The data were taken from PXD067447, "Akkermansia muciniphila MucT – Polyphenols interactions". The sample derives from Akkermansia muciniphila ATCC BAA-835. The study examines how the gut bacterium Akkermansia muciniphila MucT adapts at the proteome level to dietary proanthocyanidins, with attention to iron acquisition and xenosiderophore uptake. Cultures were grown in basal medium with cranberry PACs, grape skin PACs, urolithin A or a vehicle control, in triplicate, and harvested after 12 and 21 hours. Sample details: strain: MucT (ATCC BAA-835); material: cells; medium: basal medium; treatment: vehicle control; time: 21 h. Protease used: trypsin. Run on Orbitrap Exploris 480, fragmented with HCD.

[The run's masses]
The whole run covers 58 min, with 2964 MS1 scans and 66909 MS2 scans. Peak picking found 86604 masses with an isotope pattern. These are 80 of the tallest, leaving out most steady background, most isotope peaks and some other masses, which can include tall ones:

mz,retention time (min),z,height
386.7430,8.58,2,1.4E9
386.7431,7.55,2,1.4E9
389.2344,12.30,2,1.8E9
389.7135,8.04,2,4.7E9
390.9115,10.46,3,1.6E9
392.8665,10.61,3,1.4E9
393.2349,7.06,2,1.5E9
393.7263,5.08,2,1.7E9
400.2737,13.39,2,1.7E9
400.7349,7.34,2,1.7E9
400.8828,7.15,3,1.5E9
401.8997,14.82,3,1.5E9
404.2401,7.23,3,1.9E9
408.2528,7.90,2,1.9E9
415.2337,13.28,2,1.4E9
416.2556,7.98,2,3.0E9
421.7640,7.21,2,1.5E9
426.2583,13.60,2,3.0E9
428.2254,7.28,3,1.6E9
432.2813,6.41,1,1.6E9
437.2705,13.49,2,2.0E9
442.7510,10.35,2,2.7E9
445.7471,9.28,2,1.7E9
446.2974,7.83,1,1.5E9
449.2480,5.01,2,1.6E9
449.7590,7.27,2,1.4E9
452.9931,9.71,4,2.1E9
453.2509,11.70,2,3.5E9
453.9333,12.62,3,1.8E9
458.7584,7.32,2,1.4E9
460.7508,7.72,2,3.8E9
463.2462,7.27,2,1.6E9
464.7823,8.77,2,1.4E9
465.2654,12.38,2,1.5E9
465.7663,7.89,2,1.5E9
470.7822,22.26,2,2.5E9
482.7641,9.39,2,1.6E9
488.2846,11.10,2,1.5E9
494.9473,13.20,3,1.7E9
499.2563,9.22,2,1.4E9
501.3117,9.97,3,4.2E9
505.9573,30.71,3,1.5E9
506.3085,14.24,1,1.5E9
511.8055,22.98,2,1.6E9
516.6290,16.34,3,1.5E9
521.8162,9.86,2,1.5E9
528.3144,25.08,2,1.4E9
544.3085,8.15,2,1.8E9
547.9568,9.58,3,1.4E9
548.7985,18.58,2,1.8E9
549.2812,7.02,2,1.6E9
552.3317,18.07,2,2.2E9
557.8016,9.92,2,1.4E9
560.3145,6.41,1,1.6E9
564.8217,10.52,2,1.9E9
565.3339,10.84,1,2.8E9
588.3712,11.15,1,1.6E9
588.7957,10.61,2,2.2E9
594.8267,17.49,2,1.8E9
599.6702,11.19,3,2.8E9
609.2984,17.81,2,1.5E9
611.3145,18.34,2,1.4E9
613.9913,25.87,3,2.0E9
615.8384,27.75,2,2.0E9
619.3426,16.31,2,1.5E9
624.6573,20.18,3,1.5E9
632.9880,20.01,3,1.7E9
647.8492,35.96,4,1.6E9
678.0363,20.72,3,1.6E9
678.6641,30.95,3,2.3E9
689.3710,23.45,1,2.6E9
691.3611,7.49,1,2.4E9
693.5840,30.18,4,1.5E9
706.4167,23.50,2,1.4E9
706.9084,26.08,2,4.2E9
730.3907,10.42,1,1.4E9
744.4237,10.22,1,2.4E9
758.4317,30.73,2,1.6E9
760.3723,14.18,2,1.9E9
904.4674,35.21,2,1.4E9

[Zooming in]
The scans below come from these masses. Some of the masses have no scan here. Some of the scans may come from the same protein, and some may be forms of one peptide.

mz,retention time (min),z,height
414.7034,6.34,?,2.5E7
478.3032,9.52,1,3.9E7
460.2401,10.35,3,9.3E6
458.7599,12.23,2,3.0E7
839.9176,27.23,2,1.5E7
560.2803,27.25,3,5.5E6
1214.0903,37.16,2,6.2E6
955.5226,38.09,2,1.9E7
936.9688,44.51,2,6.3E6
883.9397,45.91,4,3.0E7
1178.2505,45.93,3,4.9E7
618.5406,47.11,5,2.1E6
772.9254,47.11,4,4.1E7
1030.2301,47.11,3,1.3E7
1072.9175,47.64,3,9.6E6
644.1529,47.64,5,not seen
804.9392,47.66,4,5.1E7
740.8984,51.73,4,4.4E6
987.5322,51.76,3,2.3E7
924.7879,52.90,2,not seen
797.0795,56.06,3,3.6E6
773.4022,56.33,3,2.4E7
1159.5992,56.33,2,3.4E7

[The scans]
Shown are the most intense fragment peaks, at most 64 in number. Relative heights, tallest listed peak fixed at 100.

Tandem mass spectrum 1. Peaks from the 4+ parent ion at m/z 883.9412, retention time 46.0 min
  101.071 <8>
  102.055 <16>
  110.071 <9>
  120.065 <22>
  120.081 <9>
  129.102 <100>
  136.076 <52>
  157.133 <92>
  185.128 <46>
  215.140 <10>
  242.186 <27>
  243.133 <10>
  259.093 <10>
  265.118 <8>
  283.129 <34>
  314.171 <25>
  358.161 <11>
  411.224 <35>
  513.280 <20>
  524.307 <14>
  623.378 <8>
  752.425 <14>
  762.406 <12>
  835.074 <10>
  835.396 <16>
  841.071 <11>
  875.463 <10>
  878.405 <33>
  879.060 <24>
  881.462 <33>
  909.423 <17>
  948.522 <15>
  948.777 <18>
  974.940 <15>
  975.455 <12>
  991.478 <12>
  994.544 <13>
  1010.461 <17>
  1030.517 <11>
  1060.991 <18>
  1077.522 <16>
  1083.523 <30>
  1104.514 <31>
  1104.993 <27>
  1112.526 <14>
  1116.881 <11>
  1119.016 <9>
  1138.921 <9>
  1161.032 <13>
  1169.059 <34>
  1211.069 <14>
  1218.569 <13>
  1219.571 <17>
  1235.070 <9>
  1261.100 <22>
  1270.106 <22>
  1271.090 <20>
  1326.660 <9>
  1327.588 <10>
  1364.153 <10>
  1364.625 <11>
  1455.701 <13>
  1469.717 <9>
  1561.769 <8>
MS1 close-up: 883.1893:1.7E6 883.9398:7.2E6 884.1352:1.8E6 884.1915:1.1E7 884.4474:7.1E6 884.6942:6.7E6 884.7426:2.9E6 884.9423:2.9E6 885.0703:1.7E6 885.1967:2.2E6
Assignment: AIEMGMSTLREDGLRNIYDGNTTIEEVLKYT
Posterior probability: 0.90
Assignments: 120.07 = y1 +T; 283.13 = y2 +Y; 411.22 = y3 +K; 524.31 = y4 +L; 623.38 = y5 +V; 752.43 = y6 +E; 881.46 = y7 +E; 994.54 = y8 +I; 1116.88 = y29³⁺; 185.13 = b2 +AI; 314.17 = b3 +E; 1219.57 = b11; 1083.52 = b19²⁺; 1169.06 = b21²⁺ +GN; 1270.11 = b23²⁺ +TT; 1326.66 = b24²⁺ +I; 1455.70 = b26²⁺ +EE; 1561.77 = b28²⁺ +VL; 102.06 = y1-H2O; 265.12 = y2-H2O; 1211.07 = b22-NH3²⁺; 1261.10 = b23-H2O²⁺; 157.13 = a2; 215.14 = int TL; 242.19 = int LK; 243.13 = int IE; 259.09 = int EE; 358.16 = int EEV; 136.08 = immonium Y

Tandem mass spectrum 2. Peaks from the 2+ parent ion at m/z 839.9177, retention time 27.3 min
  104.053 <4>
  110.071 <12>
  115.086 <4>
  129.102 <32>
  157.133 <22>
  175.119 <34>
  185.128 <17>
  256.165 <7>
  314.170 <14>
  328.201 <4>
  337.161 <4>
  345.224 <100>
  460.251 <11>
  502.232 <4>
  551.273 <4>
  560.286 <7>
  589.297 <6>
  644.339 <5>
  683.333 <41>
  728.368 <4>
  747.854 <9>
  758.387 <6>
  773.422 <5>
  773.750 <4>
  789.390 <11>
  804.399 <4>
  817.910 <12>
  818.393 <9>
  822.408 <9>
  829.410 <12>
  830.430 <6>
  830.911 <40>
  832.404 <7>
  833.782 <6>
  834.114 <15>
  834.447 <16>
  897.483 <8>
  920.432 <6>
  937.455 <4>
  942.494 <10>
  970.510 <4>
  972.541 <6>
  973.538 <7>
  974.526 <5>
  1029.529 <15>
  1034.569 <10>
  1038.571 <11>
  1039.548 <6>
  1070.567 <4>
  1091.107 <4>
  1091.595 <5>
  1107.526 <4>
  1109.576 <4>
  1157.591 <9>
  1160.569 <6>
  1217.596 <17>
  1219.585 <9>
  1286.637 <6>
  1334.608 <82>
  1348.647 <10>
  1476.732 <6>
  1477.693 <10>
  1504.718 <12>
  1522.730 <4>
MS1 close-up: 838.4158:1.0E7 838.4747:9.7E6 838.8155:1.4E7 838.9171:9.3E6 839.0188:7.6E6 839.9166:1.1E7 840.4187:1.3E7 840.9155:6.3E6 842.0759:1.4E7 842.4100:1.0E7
Against scan 1, this peptide measures about 1853.91 Da lighter. Shared peaks include scan 1's b2, b3 and b11.
Assignment: AIEMGMSTLREDGLR
Posterior probability: 0.99
Assignments: 175.12 = y1 +R; 345.22 = y3 +GL; 460.25 = y4 +D; 589.30 = y5 +E; 683.33 = y12²⁺; 747.85 = y13²⁺ +E; 804.40 = y14²⁺ +I; 185.13 = b2 +AI; 314.17 = b3 +E; 502.23 = b5 +MG; 1219.59 = b11; 1334.61 = b12 +D; 1504.72 = b14 +GL; 328.20 = y3-NH3; 728.37 = y6-NH3; 942.49 = y8-NH3; 1029.53 = y9-NH3; 1160.57 = y10-NH3; 1217.60 = y11-NH3; 1348.65 = y12-NH3; 157.13 = a2; 830.91 = precursor-H2O²⁺; 104.05 = immonium M

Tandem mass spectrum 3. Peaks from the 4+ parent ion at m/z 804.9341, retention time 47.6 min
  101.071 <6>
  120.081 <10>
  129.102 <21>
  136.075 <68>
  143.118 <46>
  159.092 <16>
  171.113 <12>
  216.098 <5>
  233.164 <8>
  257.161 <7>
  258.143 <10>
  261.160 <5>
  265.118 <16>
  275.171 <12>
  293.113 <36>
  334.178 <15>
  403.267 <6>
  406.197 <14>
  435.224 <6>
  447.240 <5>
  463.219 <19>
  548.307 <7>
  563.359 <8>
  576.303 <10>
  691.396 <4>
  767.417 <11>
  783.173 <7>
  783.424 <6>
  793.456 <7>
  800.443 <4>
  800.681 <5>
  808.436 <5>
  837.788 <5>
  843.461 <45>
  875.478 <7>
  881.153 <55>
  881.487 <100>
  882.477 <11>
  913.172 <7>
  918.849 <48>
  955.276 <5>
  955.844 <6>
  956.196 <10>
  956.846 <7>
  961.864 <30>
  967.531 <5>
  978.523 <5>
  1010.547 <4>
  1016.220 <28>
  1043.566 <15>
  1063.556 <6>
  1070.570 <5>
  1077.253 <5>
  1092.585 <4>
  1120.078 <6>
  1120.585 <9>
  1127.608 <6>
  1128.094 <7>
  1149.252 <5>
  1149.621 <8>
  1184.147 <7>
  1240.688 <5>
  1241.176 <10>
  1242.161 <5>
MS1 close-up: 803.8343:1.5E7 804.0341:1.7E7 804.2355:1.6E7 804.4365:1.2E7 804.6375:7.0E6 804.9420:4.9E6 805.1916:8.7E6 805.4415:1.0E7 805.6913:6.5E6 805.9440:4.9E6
Assignment: GIYELLDINDTLRDMITDRAPSVVLKQK
Posterior probability: 0.90
Assignments: 275.17 = y2 +QK; 403.27 = y3 +K; 563.36 = y10²⁺; 793.46 = y14²⁺; 767.42 = y20³⁺; 843.46 = y22³⁺ +DI; 881.15 = y23³⁺ +L; 918.85 = y24³⁺ +L; 961.86 = y25³⁺ +E; 1016.22 = y26³⁺ +Y; 171.11 = b2 +GI; 334.18 = b3 +Y; 463.22 = b4 +E; 576.30 = b5 +L; 129.10 = y1-H2O; 257.16 = y2-H2O; 258.14 = y2-NH3; 143.12 = a2; 435.22 = a4; 548.31 = a5; 800.44 = precursor-H2O⁴⁺; 800.68 = precursor-NH3⁴⁺; 265.12 = int YE-CO; 293.11 = int YE; 406.20 = int IYE; 101.07 = immonium Q; 136.08 = immonium Y; 881.49 = y23³⁺+i

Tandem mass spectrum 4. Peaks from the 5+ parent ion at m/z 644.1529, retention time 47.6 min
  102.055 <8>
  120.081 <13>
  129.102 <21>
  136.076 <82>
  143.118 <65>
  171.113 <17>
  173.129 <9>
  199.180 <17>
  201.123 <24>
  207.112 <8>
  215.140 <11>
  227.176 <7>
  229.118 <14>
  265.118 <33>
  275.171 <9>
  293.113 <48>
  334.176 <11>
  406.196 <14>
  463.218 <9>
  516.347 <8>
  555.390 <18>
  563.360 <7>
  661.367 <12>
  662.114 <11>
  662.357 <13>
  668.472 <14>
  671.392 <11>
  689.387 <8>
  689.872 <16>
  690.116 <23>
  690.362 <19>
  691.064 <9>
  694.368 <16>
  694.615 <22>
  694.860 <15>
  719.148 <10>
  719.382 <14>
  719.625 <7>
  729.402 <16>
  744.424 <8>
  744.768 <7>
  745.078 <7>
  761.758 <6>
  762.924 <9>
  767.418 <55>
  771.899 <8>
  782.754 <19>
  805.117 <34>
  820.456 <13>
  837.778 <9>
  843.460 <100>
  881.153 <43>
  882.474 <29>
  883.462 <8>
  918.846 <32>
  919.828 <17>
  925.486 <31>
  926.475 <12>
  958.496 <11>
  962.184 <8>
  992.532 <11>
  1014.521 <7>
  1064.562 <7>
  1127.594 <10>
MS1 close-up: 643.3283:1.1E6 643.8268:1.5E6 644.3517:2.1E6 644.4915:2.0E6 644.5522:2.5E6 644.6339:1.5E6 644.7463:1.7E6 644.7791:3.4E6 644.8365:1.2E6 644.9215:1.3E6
The same neutral mass as scan 3, at another charge and at about the same time. The peaks in common include that scan's b3, b4, y2, y10²⁺, y20³⁺, y22³⁺, y23³⁺ and y24³⁺.
Assignment: GIYELLDINDTLRDMITDRAPSVVLKQK
Posterior probability: 0.90
Assignments: 275.17 = y2 +QK; 516.35 = y4 +LK; 563.36 = y10²⁺; 671.39 = y12²⁺ +TD; 691.06 = y18³⁺; 729.40 = y19³⁺ +D; 767.42 = y20³⁺ +N; 805.12 = y21³⁺ +I; 843.46 = y22³⁺ +D; 881.15 = y23³⁺ +L; 918.85 = y24³⁺ +L; 171.11 = b2 +GI; 334.18 = b3 +Y; 463.22 = b4 +E; 689.39 = b6 +LL; 129.10 = y1-H2O; 1014.52 = b9-NH3; 143.12 = a2; 199.18 = int LL-CO; 201.12 = int LD-CO; 215.14 = int TL; 227.18 = int LL; 229.12 = int LD; 265.12 = int YE-CO; 293.11 = int YE; 406.20 = int IYE; 102.06 = immonium E; 136.08 = immonium Y

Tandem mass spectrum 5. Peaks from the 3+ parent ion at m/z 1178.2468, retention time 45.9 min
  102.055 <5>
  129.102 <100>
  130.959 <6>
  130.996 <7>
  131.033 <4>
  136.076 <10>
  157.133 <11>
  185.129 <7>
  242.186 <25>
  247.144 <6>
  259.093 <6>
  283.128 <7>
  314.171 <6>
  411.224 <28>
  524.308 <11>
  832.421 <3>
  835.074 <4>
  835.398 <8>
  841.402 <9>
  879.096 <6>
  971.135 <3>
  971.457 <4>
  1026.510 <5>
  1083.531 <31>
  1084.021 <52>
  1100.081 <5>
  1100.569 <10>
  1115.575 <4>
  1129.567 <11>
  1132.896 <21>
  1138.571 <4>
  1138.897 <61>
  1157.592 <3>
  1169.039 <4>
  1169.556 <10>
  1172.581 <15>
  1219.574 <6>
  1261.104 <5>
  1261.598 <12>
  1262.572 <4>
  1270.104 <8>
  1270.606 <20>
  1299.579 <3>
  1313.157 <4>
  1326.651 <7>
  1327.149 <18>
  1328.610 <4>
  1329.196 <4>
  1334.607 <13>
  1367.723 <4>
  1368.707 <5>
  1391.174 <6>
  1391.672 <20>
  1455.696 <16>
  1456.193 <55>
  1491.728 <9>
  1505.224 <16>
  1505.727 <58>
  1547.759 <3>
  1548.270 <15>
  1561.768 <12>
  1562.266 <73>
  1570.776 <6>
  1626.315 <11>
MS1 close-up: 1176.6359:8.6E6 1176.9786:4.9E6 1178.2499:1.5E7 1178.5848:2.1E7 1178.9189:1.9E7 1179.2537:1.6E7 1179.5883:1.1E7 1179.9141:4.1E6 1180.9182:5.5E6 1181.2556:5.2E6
Same neutral mass as scan 1, at another charge and at about the same time. Recurring here: that scan's b21²⁺, b23²⁺, b24²⁺, b26²⁺, b28²⁺, y2, y3 and y4.
Assignment: AIEMGMSTLREDGLRNIYDGNTTIEEVLKYT
Posterior probability: 0.90
Assignments: 283.13 = y2 +YT; 411.22 = y3 +K; 524.31 = y4 +L; 1367.72 = y12; 1100.08 = y19²⁺; 1157.59 = y20²⁺ +D; 185.13 = b2 +AI; 314.17 = b3 +E; 1219.57 = b11; 1334.61 = b12 +D; 1083.53 = b19²⁺; 1169.04 = b21²⁺ +GN; 1270.10 = b23²⁺ +TT; 1326.65 = b24²⁺ +I; 1391.17 = b25²⁺ +E; 1455.70 = b26²⁺ +E; 1505.22 = b27²⁺ +V; 1561.77 = b28²⁺ +L; 102.06 = y1-H2O; 1261.10 = b23-H2O²⁺; 1261.60 = b23-NH3²⁺; 157.13 = a2; 1172.58 = precursor-NH3³⁺; 136.08 = immonium Y; 1270.61 = b23²⁺+i; 1327.15 = b24²⁺+i; 1391.67 = b25²⁺+i

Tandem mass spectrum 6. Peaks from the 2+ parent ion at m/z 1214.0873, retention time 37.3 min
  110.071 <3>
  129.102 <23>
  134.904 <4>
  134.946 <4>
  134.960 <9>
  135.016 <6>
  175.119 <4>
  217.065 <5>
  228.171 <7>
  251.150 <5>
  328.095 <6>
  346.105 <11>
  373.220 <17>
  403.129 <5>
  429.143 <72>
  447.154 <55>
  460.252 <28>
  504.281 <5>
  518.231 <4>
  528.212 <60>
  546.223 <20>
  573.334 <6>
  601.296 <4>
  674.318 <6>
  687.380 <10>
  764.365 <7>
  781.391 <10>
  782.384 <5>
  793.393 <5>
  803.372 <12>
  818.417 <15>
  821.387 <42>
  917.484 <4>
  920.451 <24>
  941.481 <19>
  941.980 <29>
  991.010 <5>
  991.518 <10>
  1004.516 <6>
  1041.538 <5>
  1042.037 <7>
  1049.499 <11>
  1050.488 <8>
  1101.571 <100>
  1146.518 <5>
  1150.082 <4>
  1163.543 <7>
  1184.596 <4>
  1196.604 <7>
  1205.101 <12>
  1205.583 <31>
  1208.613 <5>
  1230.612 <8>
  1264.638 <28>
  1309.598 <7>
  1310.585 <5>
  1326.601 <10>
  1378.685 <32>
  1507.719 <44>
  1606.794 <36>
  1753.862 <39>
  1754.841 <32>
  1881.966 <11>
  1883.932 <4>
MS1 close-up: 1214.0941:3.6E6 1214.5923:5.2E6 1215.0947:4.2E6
Assignment: none found

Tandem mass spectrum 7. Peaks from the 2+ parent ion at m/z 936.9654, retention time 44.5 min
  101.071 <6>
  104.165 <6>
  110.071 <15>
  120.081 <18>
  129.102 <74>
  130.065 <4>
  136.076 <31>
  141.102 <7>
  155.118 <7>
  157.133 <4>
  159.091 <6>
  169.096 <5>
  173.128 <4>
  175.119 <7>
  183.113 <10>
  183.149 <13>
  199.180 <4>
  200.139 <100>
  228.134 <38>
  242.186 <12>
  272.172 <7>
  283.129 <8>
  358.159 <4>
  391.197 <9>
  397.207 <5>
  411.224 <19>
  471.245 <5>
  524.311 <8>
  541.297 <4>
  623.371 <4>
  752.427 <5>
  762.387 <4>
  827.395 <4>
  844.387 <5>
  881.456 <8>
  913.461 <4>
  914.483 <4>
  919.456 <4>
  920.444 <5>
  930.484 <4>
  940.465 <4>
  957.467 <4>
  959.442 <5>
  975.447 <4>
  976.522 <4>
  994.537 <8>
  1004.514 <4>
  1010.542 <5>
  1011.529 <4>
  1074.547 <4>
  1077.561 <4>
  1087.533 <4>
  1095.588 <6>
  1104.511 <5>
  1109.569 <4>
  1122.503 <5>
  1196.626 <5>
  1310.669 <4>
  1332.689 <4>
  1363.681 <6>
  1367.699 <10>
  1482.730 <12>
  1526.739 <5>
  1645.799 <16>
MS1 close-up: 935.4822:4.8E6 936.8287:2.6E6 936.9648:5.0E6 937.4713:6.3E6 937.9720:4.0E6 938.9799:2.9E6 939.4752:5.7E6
Compared with scan 5, the neutral mass is about 1659.80 Da lighter. Shared peaks include that scan's y2, y3, y4 and y12.
Assignment: NIYDGNTTIEEVLKYT
Posterior probability: 0.99
Assignments: 283.13 = y2 +YT; 411.22 = y3 +K; 524.31 = y4 +L; 623.37 = y5 +V; 752.43 = y6 +E; 881.46 = y7 +E; 994.54 = y8 +I; 1095.59 = y9 +T; 1196.63 = y10 +T; 1310.67 = y11 +N; 1367.70 = y12 +G; 1482.73 = y13 +D; 1645.80 = y14 +Y; 228.13 = b2 +NI; 391.20 = b3 +Y; 976.52 = y8-H2O; 975.45 = b9-NH3; 200.14 = a2; 242.19 = int LK; 358.16 = int EEV; 471.25 = int IEEV; 136.08 = immonium Y

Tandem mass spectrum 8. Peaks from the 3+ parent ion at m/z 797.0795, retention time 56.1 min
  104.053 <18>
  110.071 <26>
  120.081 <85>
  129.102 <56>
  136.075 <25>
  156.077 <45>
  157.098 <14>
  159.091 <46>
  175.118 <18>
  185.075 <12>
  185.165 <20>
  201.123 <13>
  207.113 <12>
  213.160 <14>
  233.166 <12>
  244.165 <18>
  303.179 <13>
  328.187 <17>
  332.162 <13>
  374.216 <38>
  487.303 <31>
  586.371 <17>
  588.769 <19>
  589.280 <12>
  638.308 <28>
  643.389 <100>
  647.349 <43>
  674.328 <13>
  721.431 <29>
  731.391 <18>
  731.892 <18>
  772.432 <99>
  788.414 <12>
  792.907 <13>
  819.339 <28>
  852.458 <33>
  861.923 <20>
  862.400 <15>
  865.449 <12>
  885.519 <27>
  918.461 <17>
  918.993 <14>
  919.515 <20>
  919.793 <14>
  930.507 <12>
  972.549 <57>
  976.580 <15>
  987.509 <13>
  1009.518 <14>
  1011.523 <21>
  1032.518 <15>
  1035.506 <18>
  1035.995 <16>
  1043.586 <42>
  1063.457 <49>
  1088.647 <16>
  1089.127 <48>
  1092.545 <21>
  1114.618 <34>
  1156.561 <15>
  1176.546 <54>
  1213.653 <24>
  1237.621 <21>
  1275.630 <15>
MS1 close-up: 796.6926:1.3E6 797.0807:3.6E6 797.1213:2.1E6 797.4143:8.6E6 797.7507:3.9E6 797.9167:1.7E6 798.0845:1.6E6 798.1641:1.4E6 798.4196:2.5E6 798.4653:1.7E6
Assignment: LVDMGC(pam)EPFLVAASLEGVLAQR
Posterior probability: 0.70
Assignments: 175.12 = y1 +R; 303.18 = y2 +Q; 374.22 = y3 +A; 487.30 = y4 +L; 586.37 = y5 +V; 643.39 = y6 +G; 772.43 = y7 +E; 885.52 = y8 +L; 972.55 = y9 +S; 1043.59 = y10 +A; 1114.62 = y11 +A; 213.16 = b2 +LV; 328.19 = b3 +D; 819.34 = b7; 1063.46 = b9 +PF; 1176.55 = b10 +L; 185.17 = a2; 129.10 = int GV-CO; 157.10 = int GV; 201.12 = int SL; 104.05 = immonium M; 120.08 = immonium F

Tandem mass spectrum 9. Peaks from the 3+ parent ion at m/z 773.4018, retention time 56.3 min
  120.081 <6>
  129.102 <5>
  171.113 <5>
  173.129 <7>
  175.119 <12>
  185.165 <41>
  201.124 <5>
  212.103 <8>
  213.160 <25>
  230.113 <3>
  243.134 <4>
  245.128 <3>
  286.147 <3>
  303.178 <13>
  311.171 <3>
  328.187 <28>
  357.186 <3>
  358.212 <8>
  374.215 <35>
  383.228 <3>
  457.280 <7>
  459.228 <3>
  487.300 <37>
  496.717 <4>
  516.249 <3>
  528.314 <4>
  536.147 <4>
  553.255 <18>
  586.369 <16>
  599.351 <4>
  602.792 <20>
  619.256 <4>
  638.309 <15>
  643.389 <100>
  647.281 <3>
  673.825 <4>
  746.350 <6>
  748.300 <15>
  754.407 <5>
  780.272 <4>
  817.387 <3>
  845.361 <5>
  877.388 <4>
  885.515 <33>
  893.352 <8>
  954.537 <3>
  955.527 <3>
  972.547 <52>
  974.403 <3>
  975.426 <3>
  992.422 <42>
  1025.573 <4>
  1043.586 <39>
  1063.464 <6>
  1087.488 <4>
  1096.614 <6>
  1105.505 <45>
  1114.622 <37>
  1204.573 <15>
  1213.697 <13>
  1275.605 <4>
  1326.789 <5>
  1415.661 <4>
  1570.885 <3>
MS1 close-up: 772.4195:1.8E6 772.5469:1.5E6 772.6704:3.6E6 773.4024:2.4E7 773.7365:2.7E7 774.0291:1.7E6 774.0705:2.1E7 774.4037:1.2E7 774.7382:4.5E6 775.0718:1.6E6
Assignment: LVDMGCEPFLVAASLEGVLAQR
Posterior probability: 0.99
Assignments: 175.12 = y1 +R; 303.18 = y2 +Q; 374.22 = y3 +A; 487.30 = y4 +L; 586.37 = y5 +V; 643.39 = y6 +G; 885.52 = y8 +LE; 972.55 = y9 +S; 1043.59 = y10 +A; 1114.62 = y11 +A; 1213.70 = y12 +V; 1570.89 = y15 +PFL; 213.16 = b2 +LV; 328.19 = b3 +D; 459.23 = b4 +M; 516.25 = b5 +G; 619.26 = b6 +C; 748.30 = b7 +E; 845.36 = b8 +P; 992.42 = b9 +F; 1105.51 = b10 +L; 1204.57 = b11 +V; 1275.61 = b12 +A; 357.19 = y3-NH3; 954.54 = y9-H2O; 955.53 = y9-NH3; 1025.57 = y10-H2O; 1096.61 = y11-H2O; 974.40 = b9-H2O; 1087.49 = b10-H2O; 1415.66 = b14-H2O; 185.17 = a2; 171.11 = int VA; 173.13 = int SL-CO; 201.12 = int SL; 212.10 = int AAS-H2O; 230.11 = int AAS; 243.13 = int LE; 245.13 = int PF; 358.21 = int PFL; 457.28 = int PFLV; 599.35 = int PFLVAA; 120.08 = immonium F

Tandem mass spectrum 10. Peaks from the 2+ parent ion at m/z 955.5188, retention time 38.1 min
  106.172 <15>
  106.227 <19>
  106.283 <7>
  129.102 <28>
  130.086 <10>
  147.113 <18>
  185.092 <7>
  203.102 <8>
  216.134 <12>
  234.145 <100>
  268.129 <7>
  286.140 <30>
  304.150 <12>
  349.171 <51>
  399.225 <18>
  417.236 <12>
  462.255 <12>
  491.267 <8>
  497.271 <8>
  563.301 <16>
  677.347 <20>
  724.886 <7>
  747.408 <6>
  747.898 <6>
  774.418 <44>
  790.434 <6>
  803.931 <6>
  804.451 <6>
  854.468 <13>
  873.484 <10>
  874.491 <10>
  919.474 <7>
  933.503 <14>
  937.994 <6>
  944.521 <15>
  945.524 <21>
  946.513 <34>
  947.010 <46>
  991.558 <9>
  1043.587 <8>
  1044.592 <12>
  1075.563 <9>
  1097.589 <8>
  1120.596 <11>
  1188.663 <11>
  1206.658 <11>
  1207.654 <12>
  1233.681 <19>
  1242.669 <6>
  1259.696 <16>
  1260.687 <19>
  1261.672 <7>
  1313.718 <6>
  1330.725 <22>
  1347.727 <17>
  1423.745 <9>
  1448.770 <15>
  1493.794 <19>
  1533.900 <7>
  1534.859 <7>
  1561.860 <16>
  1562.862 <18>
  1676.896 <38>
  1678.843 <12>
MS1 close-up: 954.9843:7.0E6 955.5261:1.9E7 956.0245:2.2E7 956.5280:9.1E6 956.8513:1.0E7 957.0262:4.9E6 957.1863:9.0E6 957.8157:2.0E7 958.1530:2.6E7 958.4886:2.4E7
Assignment: TTTLYAALREINTIDSK
Posterior probability: 0.99
Assignments: 147.11 = y1 +K; 234.15 = y2 +S; 349.17 = y3 +D; 462.26 = y4 +I; 563.30 = y5 +T; 677.35 = y6 +N; 790.43 = y7 +I; 919.47 = y8 +E; 1075.56 = y9 +R; 1188.66 = y10 +L; 1259.70 = y11 +A; 1330.73 = y12 +A; 1493.79 = y13 +Y; 747.41 = y13²⁺; 854.47 = y15²⁺ +TL; 203.10 = b2 +TT; 304.15 = b3 +T; 417.24 = b4 +L; 991.56 = b9; 1120.60 = b10 +E; 1233.68 = b11 +I; 1347.73 = b12 +N; 1448.77 = b13 +T; 724.89 = b13²⁺; 1561.86 = b14 +I; 1676.90 = b15 +D; 129.10 = y1-H2O; 130.09 = y1-NH3; 216.13 = y2-H2O; 1242.67 = y11-NH3; 1313.72 = y12-NH3; 185.09 = b2-H2O; 286.14 = b3-H2O; 399.23 = b4-H2O; 946.51 = precursor-H2O²⁺; 947.01 = precursor-NH3²⁺; 1562.86 = b14+i
Further peaks fit a co-eluting peptide: GVGSWSEYVAVPSVNVMK/2 at m/z 954.98, with 491.27 = y4; 774.42 = y7; 873.48 = y8; 944.52 = y9; 1043.59 = y10; 1206.66 = y11

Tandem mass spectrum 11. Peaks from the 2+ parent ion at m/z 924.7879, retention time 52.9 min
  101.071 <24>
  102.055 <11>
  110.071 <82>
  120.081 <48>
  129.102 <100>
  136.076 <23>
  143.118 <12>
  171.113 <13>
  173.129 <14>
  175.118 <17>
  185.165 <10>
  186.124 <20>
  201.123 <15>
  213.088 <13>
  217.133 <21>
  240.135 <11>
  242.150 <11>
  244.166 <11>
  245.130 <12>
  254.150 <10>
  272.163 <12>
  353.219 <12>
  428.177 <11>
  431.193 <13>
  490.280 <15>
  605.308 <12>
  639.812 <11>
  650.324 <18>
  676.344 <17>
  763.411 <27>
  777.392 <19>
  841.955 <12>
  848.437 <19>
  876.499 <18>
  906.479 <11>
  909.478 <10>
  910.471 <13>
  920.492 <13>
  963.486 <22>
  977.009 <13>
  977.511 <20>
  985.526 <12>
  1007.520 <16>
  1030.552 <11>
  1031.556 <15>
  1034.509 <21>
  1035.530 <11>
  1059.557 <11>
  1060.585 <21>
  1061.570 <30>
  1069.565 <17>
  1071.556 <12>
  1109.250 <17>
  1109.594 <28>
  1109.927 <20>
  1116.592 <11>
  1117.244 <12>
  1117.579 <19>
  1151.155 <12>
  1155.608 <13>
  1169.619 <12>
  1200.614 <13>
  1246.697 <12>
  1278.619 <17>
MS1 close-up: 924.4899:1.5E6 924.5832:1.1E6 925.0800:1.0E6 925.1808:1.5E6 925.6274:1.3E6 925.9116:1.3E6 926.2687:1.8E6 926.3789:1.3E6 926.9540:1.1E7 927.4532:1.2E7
Assignment: no peptide assigned

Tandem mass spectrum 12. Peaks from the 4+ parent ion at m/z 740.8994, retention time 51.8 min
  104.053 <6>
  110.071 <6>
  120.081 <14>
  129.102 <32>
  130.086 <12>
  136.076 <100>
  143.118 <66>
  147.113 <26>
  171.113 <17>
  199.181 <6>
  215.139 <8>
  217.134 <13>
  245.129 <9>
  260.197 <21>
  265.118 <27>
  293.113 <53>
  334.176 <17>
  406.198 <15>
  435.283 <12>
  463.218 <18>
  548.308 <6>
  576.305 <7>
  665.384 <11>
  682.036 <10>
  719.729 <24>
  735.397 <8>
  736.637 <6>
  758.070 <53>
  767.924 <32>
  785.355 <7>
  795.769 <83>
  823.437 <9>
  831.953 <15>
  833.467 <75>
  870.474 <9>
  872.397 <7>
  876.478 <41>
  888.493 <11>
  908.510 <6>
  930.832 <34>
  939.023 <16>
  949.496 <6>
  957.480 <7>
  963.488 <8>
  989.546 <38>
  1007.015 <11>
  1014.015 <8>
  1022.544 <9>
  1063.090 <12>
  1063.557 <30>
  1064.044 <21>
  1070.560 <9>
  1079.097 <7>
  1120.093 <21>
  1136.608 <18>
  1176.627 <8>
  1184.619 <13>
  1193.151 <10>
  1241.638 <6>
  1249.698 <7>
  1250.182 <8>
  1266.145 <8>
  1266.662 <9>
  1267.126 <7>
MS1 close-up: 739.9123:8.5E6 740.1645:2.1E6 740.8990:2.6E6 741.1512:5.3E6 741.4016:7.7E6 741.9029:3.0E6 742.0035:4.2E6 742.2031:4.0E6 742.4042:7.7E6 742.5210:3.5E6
Relative to scan 3, this peptide measures about 256.14 Da lighter. Recurring here: scan 3's b2, b3, b4 and b5. Shifted by that mass, divided by the ion's charge: that scan's y10²⁺ to 435.28 (y8²⁺ here), y14²⁺ to 665.38 (y12²⁺ here), y20³⁺ to 682.04 (y18³⁺ here), y22³⁺ to 758.07 (y20³⁺ here), y23³⁺ to 795.77 (y21³⁺ here).
Assignment: GIYELLDINDTLRDMITDRAPSVVLK
Posterior probability: 0.90
Assignments: 147.11 = y1 +K; 260.20 = y2 +L; 435.28 = y8²⁺; 665.38 = y12²⁺; 1022.54 = y18²⁺; 682.04 = y18³⁺; 1079.10 = y19²⁺ +I; 719.73 = y19³⁺; 1136.61 = y20²⁺ +D; 758.07 = y20³⁺; 1193.15 = y21²⁺ +L; 795.77 = y21³⁺; 1249.70 = y22²⁺ +L; 833.47 = y22³⁺; 876.48 = y23³⁺ +E; 930.83 = y24³⁺ +Y; 171.11 = b2 +GI; 334.18 = b3 +Y; 463.22 = b4 +E; 576.31 = b5 +L; 129.10 = y1-H2O; 130.09 = y1-NH3; 1070.56 = y19-NH3²⁺; 1184.62 = y21-NH3²⁺; 143.12 = a2; 548.31 = a5; 736.64 = precursor-NH3⁴⁺; 215.14 = int TL; 265.12 = int YE-CO; 293.11 = int YE; 406.20 = int IYE; 104.05 = immonium M; 136.08 = immonium Y

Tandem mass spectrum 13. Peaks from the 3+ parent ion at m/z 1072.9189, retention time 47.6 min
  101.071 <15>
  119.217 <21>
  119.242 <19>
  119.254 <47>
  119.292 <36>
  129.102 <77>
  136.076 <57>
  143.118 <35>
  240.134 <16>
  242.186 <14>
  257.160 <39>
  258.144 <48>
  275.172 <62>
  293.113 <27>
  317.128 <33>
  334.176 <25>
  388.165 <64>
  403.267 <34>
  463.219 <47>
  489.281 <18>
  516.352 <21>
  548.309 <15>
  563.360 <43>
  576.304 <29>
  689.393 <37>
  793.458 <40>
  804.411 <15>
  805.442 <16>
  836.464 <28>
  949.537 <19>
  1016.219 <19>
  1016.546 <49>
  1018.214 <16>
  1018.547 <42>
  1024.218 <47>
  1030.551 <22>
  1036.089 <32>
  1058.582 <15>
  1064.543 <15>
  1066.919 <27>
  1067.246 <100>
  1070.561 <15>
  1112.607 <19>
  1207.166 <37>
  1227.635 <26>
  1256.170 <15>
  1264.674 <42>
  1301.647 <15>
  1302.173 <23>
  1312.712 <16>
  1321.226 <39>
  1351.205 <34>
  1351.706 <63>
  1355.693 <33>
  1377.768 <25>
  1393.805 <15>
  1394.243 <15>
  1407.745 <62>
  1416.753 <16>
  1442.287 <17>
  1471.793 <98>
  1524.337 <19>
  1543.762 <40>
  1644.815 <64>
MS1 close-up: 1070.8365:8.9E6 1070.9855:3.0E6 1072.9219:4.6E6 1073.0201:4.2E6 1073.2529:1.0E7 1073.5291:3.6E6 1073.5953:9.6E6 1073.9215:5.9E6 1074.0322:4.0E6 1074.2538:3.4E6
Same neutral mass as scan 4, at another charge and at about the same time. Shared peaks include scan 4's b3, b4, b6, y2, y4 and y10²⁺.
Assignment: GIYELLDINDTLRDMITDRAPSVVLKQK
Posterior probability: 0.90
Assignments: 275.17 = y2 +QK; 403.27 = y3 +K; 516.35 = y4 +L; 563.36 = y10²⁺; 793.46 = y14²⁺; 1036.09 = y18²⁺; 1207.17 = y21²⁺ +IND; 1264.67 = y22²⁺ +D; 1321.23 = y23²⁺ +L; 1377.77 = y24²⁺ +L; 1442.29 = y25²⁺ +E; 1016.22 = y26³⁺ +Y; 334.18 = b3 +GIY; 463.22 = b4 +E; 576.30 = b5 +L; 689.39 = b6 +L; 804.41 = b7 +D; 1351.21 = b24²⁺; 1407.75 = b25²⁺ +L; 1471.79 = b26²⁺ +K; 129.10 = y1-H2O; 257.16 = y2-H2O; 258.14 = y2-NH3; 1256.17 = y22-NH3²⁺; 1312.71 = y23-NH3²⁺; 143.12 = a2; 548.31 = a5; 1066.92 = precursor-H2O³⁺; 1067.25 = precursor-NH3³⁺; 242.19 = int LK; 293.11 = int YE; 101.07 = immonium Q; 136.08 = immonium Y; 1016.55 = y26³⁺+i; 1351.71 = b24²⁺+i
Further peaks fit a co-eluting peptide: AMNAITGMQDYLFTVNSIR/2 at m/z 1073.02, with 317.13 = b3; 388.17 = b4; 489.28 = y4; 836.46 = y7; 1112.61 = y9; 1227.64 = y10; 1355.69 = y11; 1543.76 = y13; 1644.82 = y14

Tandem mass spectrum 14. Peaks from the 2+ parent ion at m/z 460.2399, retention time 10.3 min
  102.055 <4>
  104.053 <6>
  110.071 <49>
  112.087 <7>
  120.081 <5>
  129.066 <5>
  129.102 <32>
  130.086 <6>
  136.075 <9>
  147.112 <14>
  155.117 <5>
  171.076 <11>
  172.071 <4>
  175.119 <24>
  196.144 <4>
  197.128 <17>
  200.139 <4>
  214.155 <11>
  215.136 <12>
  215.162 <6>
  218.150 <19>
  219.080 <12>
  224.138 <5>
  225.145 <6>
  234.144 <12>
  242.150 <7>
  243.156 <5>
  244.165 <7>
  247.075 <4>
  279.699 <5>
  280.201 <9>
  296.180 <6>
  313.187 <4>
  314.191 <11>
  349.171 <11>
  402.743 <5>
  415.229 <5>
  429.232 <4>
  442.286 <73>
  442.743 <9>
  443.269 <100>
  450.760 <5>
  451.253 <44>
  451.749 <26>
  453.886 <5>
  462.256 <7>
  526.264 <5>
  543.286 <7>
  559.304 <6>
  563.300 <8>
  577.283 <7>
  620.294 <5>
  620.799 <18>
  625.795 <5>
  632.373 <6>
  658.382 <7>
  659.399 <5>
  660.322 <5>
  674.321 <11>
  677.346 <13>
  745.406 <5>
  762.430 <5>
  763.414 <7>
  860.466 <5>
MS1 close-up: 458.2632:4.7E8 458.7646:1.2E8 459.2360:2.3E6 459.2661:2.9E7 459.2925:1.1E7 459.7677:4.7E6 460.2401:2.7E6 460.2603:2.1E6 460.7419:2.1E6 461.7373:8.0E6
Against scan 10, the neutral mass is about 990.56 Da lighter. Recurring here: that scan's y1, y2, y3, y4, y5 and y6.
Assignment: EINTIDSK
Posterior probability: 0.90
Assignments: 147.11 = y1 +K; 234.14 = y2 +S; 349.17 = y3 +D; 462.26 = y4 +I; 563.30 = y5 +T; 677.35 = y6 +N; 129.10 = y1-H2O; 130.09 = y1-NH3; 660.32 = y6-NH3; 102.06 = a1; 215.14 = a2

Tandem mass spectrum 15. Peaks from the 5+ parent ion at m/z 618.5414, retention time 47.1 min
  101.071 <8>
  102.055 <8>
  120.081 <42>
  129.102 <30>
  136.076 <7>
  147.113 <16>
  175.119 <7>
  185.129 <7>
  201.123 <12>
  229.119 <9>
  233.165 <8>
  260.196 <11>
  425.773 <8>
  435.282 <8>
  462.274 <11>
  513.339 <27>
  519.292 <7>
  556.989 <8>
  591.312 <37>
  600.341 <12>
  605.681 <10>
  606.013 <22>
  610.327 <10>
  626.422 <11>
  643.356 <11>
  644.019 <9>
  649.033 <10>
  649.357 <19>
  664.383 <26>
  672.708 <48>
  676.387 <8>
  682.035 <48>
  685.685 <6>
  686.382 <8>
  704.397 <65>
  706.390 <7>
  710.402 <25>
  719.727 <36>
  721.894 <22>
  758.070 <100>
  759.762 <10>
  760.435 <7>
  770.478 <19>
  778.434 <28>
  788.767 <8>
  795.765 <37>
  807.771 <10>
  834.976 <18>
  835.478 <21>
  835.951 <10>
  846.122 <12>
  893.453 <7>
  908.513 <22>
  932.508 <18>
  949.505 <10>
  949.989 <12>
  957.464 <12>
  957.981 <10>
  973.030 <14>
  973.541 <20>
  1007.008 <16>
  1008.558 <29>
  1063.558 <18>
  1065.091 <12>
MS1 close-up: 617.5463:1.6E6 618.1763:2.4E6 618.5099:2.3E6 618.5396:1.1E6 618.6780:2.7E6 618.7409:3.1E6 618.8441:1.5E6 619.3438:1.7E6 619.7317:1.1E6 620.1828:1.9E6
Against scan 12, this peptide measures about 128.10 Da heavier. The peaks in common include scan 12's y1, y2, y8²⁺, y18³⁺, y19³⁺, y20³⁺ and y21³⁺. Moved by the same mass: that scan's b3 to 462.27 (b4 here), b4 to 591.31 (b5 here), b5 to 704.40 (b6 here).
Assignment: KGIYELLDINDTLRDMITDRAPSVVLK
Posterior probability: 0.90
Assignments: 147.11 = y1 +K; 260.20 = y2 +L; 435.28 = y8²⁺; 605.68 = y16³⁺; 644.02 = y17³⁺ +D; 682.04 = y18³⁺ +N; 719.73 = y19³⁺ +I; 758.07 = y20³⁺ +D; 795.77 = y21³⁺ +L; 462.27 = b4; 591.31 = b5 +E; 704.40 = b6 +L; 932.51 = b8 +LD; 129.10 = y1-H2O; 686.38 = b6-H2O; 102.06 = immonium E; 136.08 = immonium Y; 606.01 = y16³⁺+i

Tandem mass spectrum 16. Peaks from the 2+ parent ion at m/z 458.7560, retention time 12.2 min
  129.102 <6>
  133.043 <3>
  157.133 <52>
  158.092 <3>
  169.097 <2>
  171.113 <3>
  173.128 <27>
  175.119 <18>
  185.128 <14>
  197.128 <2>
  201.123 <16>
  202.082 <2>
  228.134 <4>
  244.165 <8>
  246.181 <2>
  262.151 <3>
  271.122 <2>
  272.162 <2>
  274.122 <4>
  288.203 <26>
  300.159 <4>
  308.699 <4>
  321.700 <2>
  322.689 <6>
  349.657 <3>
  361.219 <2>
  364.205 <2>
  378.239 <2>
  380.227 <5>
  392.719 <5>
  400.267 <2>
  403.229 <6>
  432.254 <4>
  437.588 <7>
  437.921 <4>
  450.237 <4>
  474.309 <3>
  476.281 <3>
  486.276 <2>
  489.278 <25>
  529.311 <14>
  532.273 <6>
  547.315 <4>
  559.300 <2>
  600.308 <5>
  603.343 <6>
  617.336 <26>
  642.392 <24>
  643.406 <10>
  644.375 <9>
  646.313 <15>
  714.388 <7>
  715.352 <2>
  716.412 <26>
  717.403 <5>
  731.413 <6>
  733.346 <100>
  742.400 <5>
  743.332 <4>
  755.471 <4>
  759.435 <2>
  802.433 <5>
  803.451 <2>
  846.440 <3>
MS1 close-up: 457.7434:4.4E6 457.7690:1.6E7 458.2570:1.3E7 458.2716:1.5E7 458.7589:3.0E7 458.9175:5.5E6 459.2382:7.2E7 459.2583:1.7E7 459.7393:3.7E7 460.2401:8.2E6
Assignment: no reliable match
Several fragments fit a peptide of similar m/z: ALSNEDLR/2 at m/z 459.24, with 175.12 = y1; 185.13 = b2; 272.16 = b3; 288.20 = y2; 403.23 = y3; 532.27 = y4; 646.31 = y5; 733.35 = y6

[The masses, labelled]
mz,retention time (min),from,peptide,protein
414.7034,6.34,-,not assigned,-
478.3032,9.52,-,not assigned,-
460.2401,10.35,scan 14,EINTIDSK,Type II secretion system protein E (B2ULL8)
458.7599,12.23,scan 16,not assigned,-
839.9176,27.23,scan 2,AIEMGMSTLREDGLR,Type II secretion system protein E (B2ULL8)
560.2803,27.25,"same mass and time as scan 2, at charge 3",AIEMGMSTLREDGLR,Type II secretion system protein E (B2ULL8)
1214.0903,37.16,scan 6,not assigned,-
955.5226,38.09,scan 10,TTTLYAALREINTIDSK,Type II secretion system protein E (B2ULL8)
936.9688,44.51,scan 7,NIYDGNTTIEEVLKYT,Type II secretion system protein E (B2ULL8)
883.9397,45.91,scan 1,AIEMGMSTLREDGLRNIYDGNTTIEEVLKYT,Type II secretion system protein E (B2ULL8)
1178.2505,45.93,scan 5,AIEMGMSTLREDGLRNIYDGNTTIEEVLKYT,Type II secretion system protein E (B2ULL8)
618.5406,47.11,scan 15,KGIYELLDINDTLRDMITDRAPSVVLK,Type II secretion system protein E (B2ULL8)
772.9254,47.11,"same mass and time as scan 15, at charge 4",KGIYELLDINDTLRDMITDRAPSVVLK,Type II secretion system protein E (B2ULL8)
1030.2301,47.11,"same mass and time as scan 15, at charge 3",KGIYELLDINDTLRDMITDRAPSVVLK,Type II secretion system protein E (B2ULL8)
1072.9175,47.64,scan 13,GIYELLDINDTLRDMITDRAPSVVLKQK,Type II secretion system protein E (B2ULL8)
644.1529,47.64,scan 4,GIYELLDINDTLRDMITDRAPSVVLKQK,Type II secretion system protein E (B2ULL8)
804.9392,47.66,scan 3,GIYELLDINDTLRDMITDRAPSVVLKQK,Type II secretion system protein E (B2ULL8)
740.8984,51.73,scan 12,GIYELLDINDTLRDMITDRAPSVVLK,Type II secretion system protein E (B2ULL8)
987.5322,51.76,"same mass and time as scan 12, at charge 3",GIYELLDINDTLRDMITDRAPSVVLK,Type II secretion system protein E (B2ULL8)
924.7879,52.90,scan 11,not assigned,-
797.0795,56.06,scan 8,LVDMGC(pam)EPFLVAASLEGVLAQR (uncertain),"Type II secretion system protein E (B2ULL8), if the peptide is right"
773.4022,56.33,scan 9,LVDMGCEPFLVAASLEGVLAQR,Type II secretion system protein E (B2ULL8)
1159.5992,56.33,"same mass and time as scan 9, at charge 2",LVDMGCEPFLVAASLEGVLAQR,Type II secretion system protein E (B2ULL8)

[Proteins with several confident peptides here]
- Scans 1, 2, 3, 4, 5, 7, 9, 10, 12, 13, 14 and 15: 9 peptides of Type II secretion system protein E (Amuc_1585, B2ULL8). These scans cover residues 320-336, 419-440 and 493-552 of its 552 residues. Scan 8 may belong here too.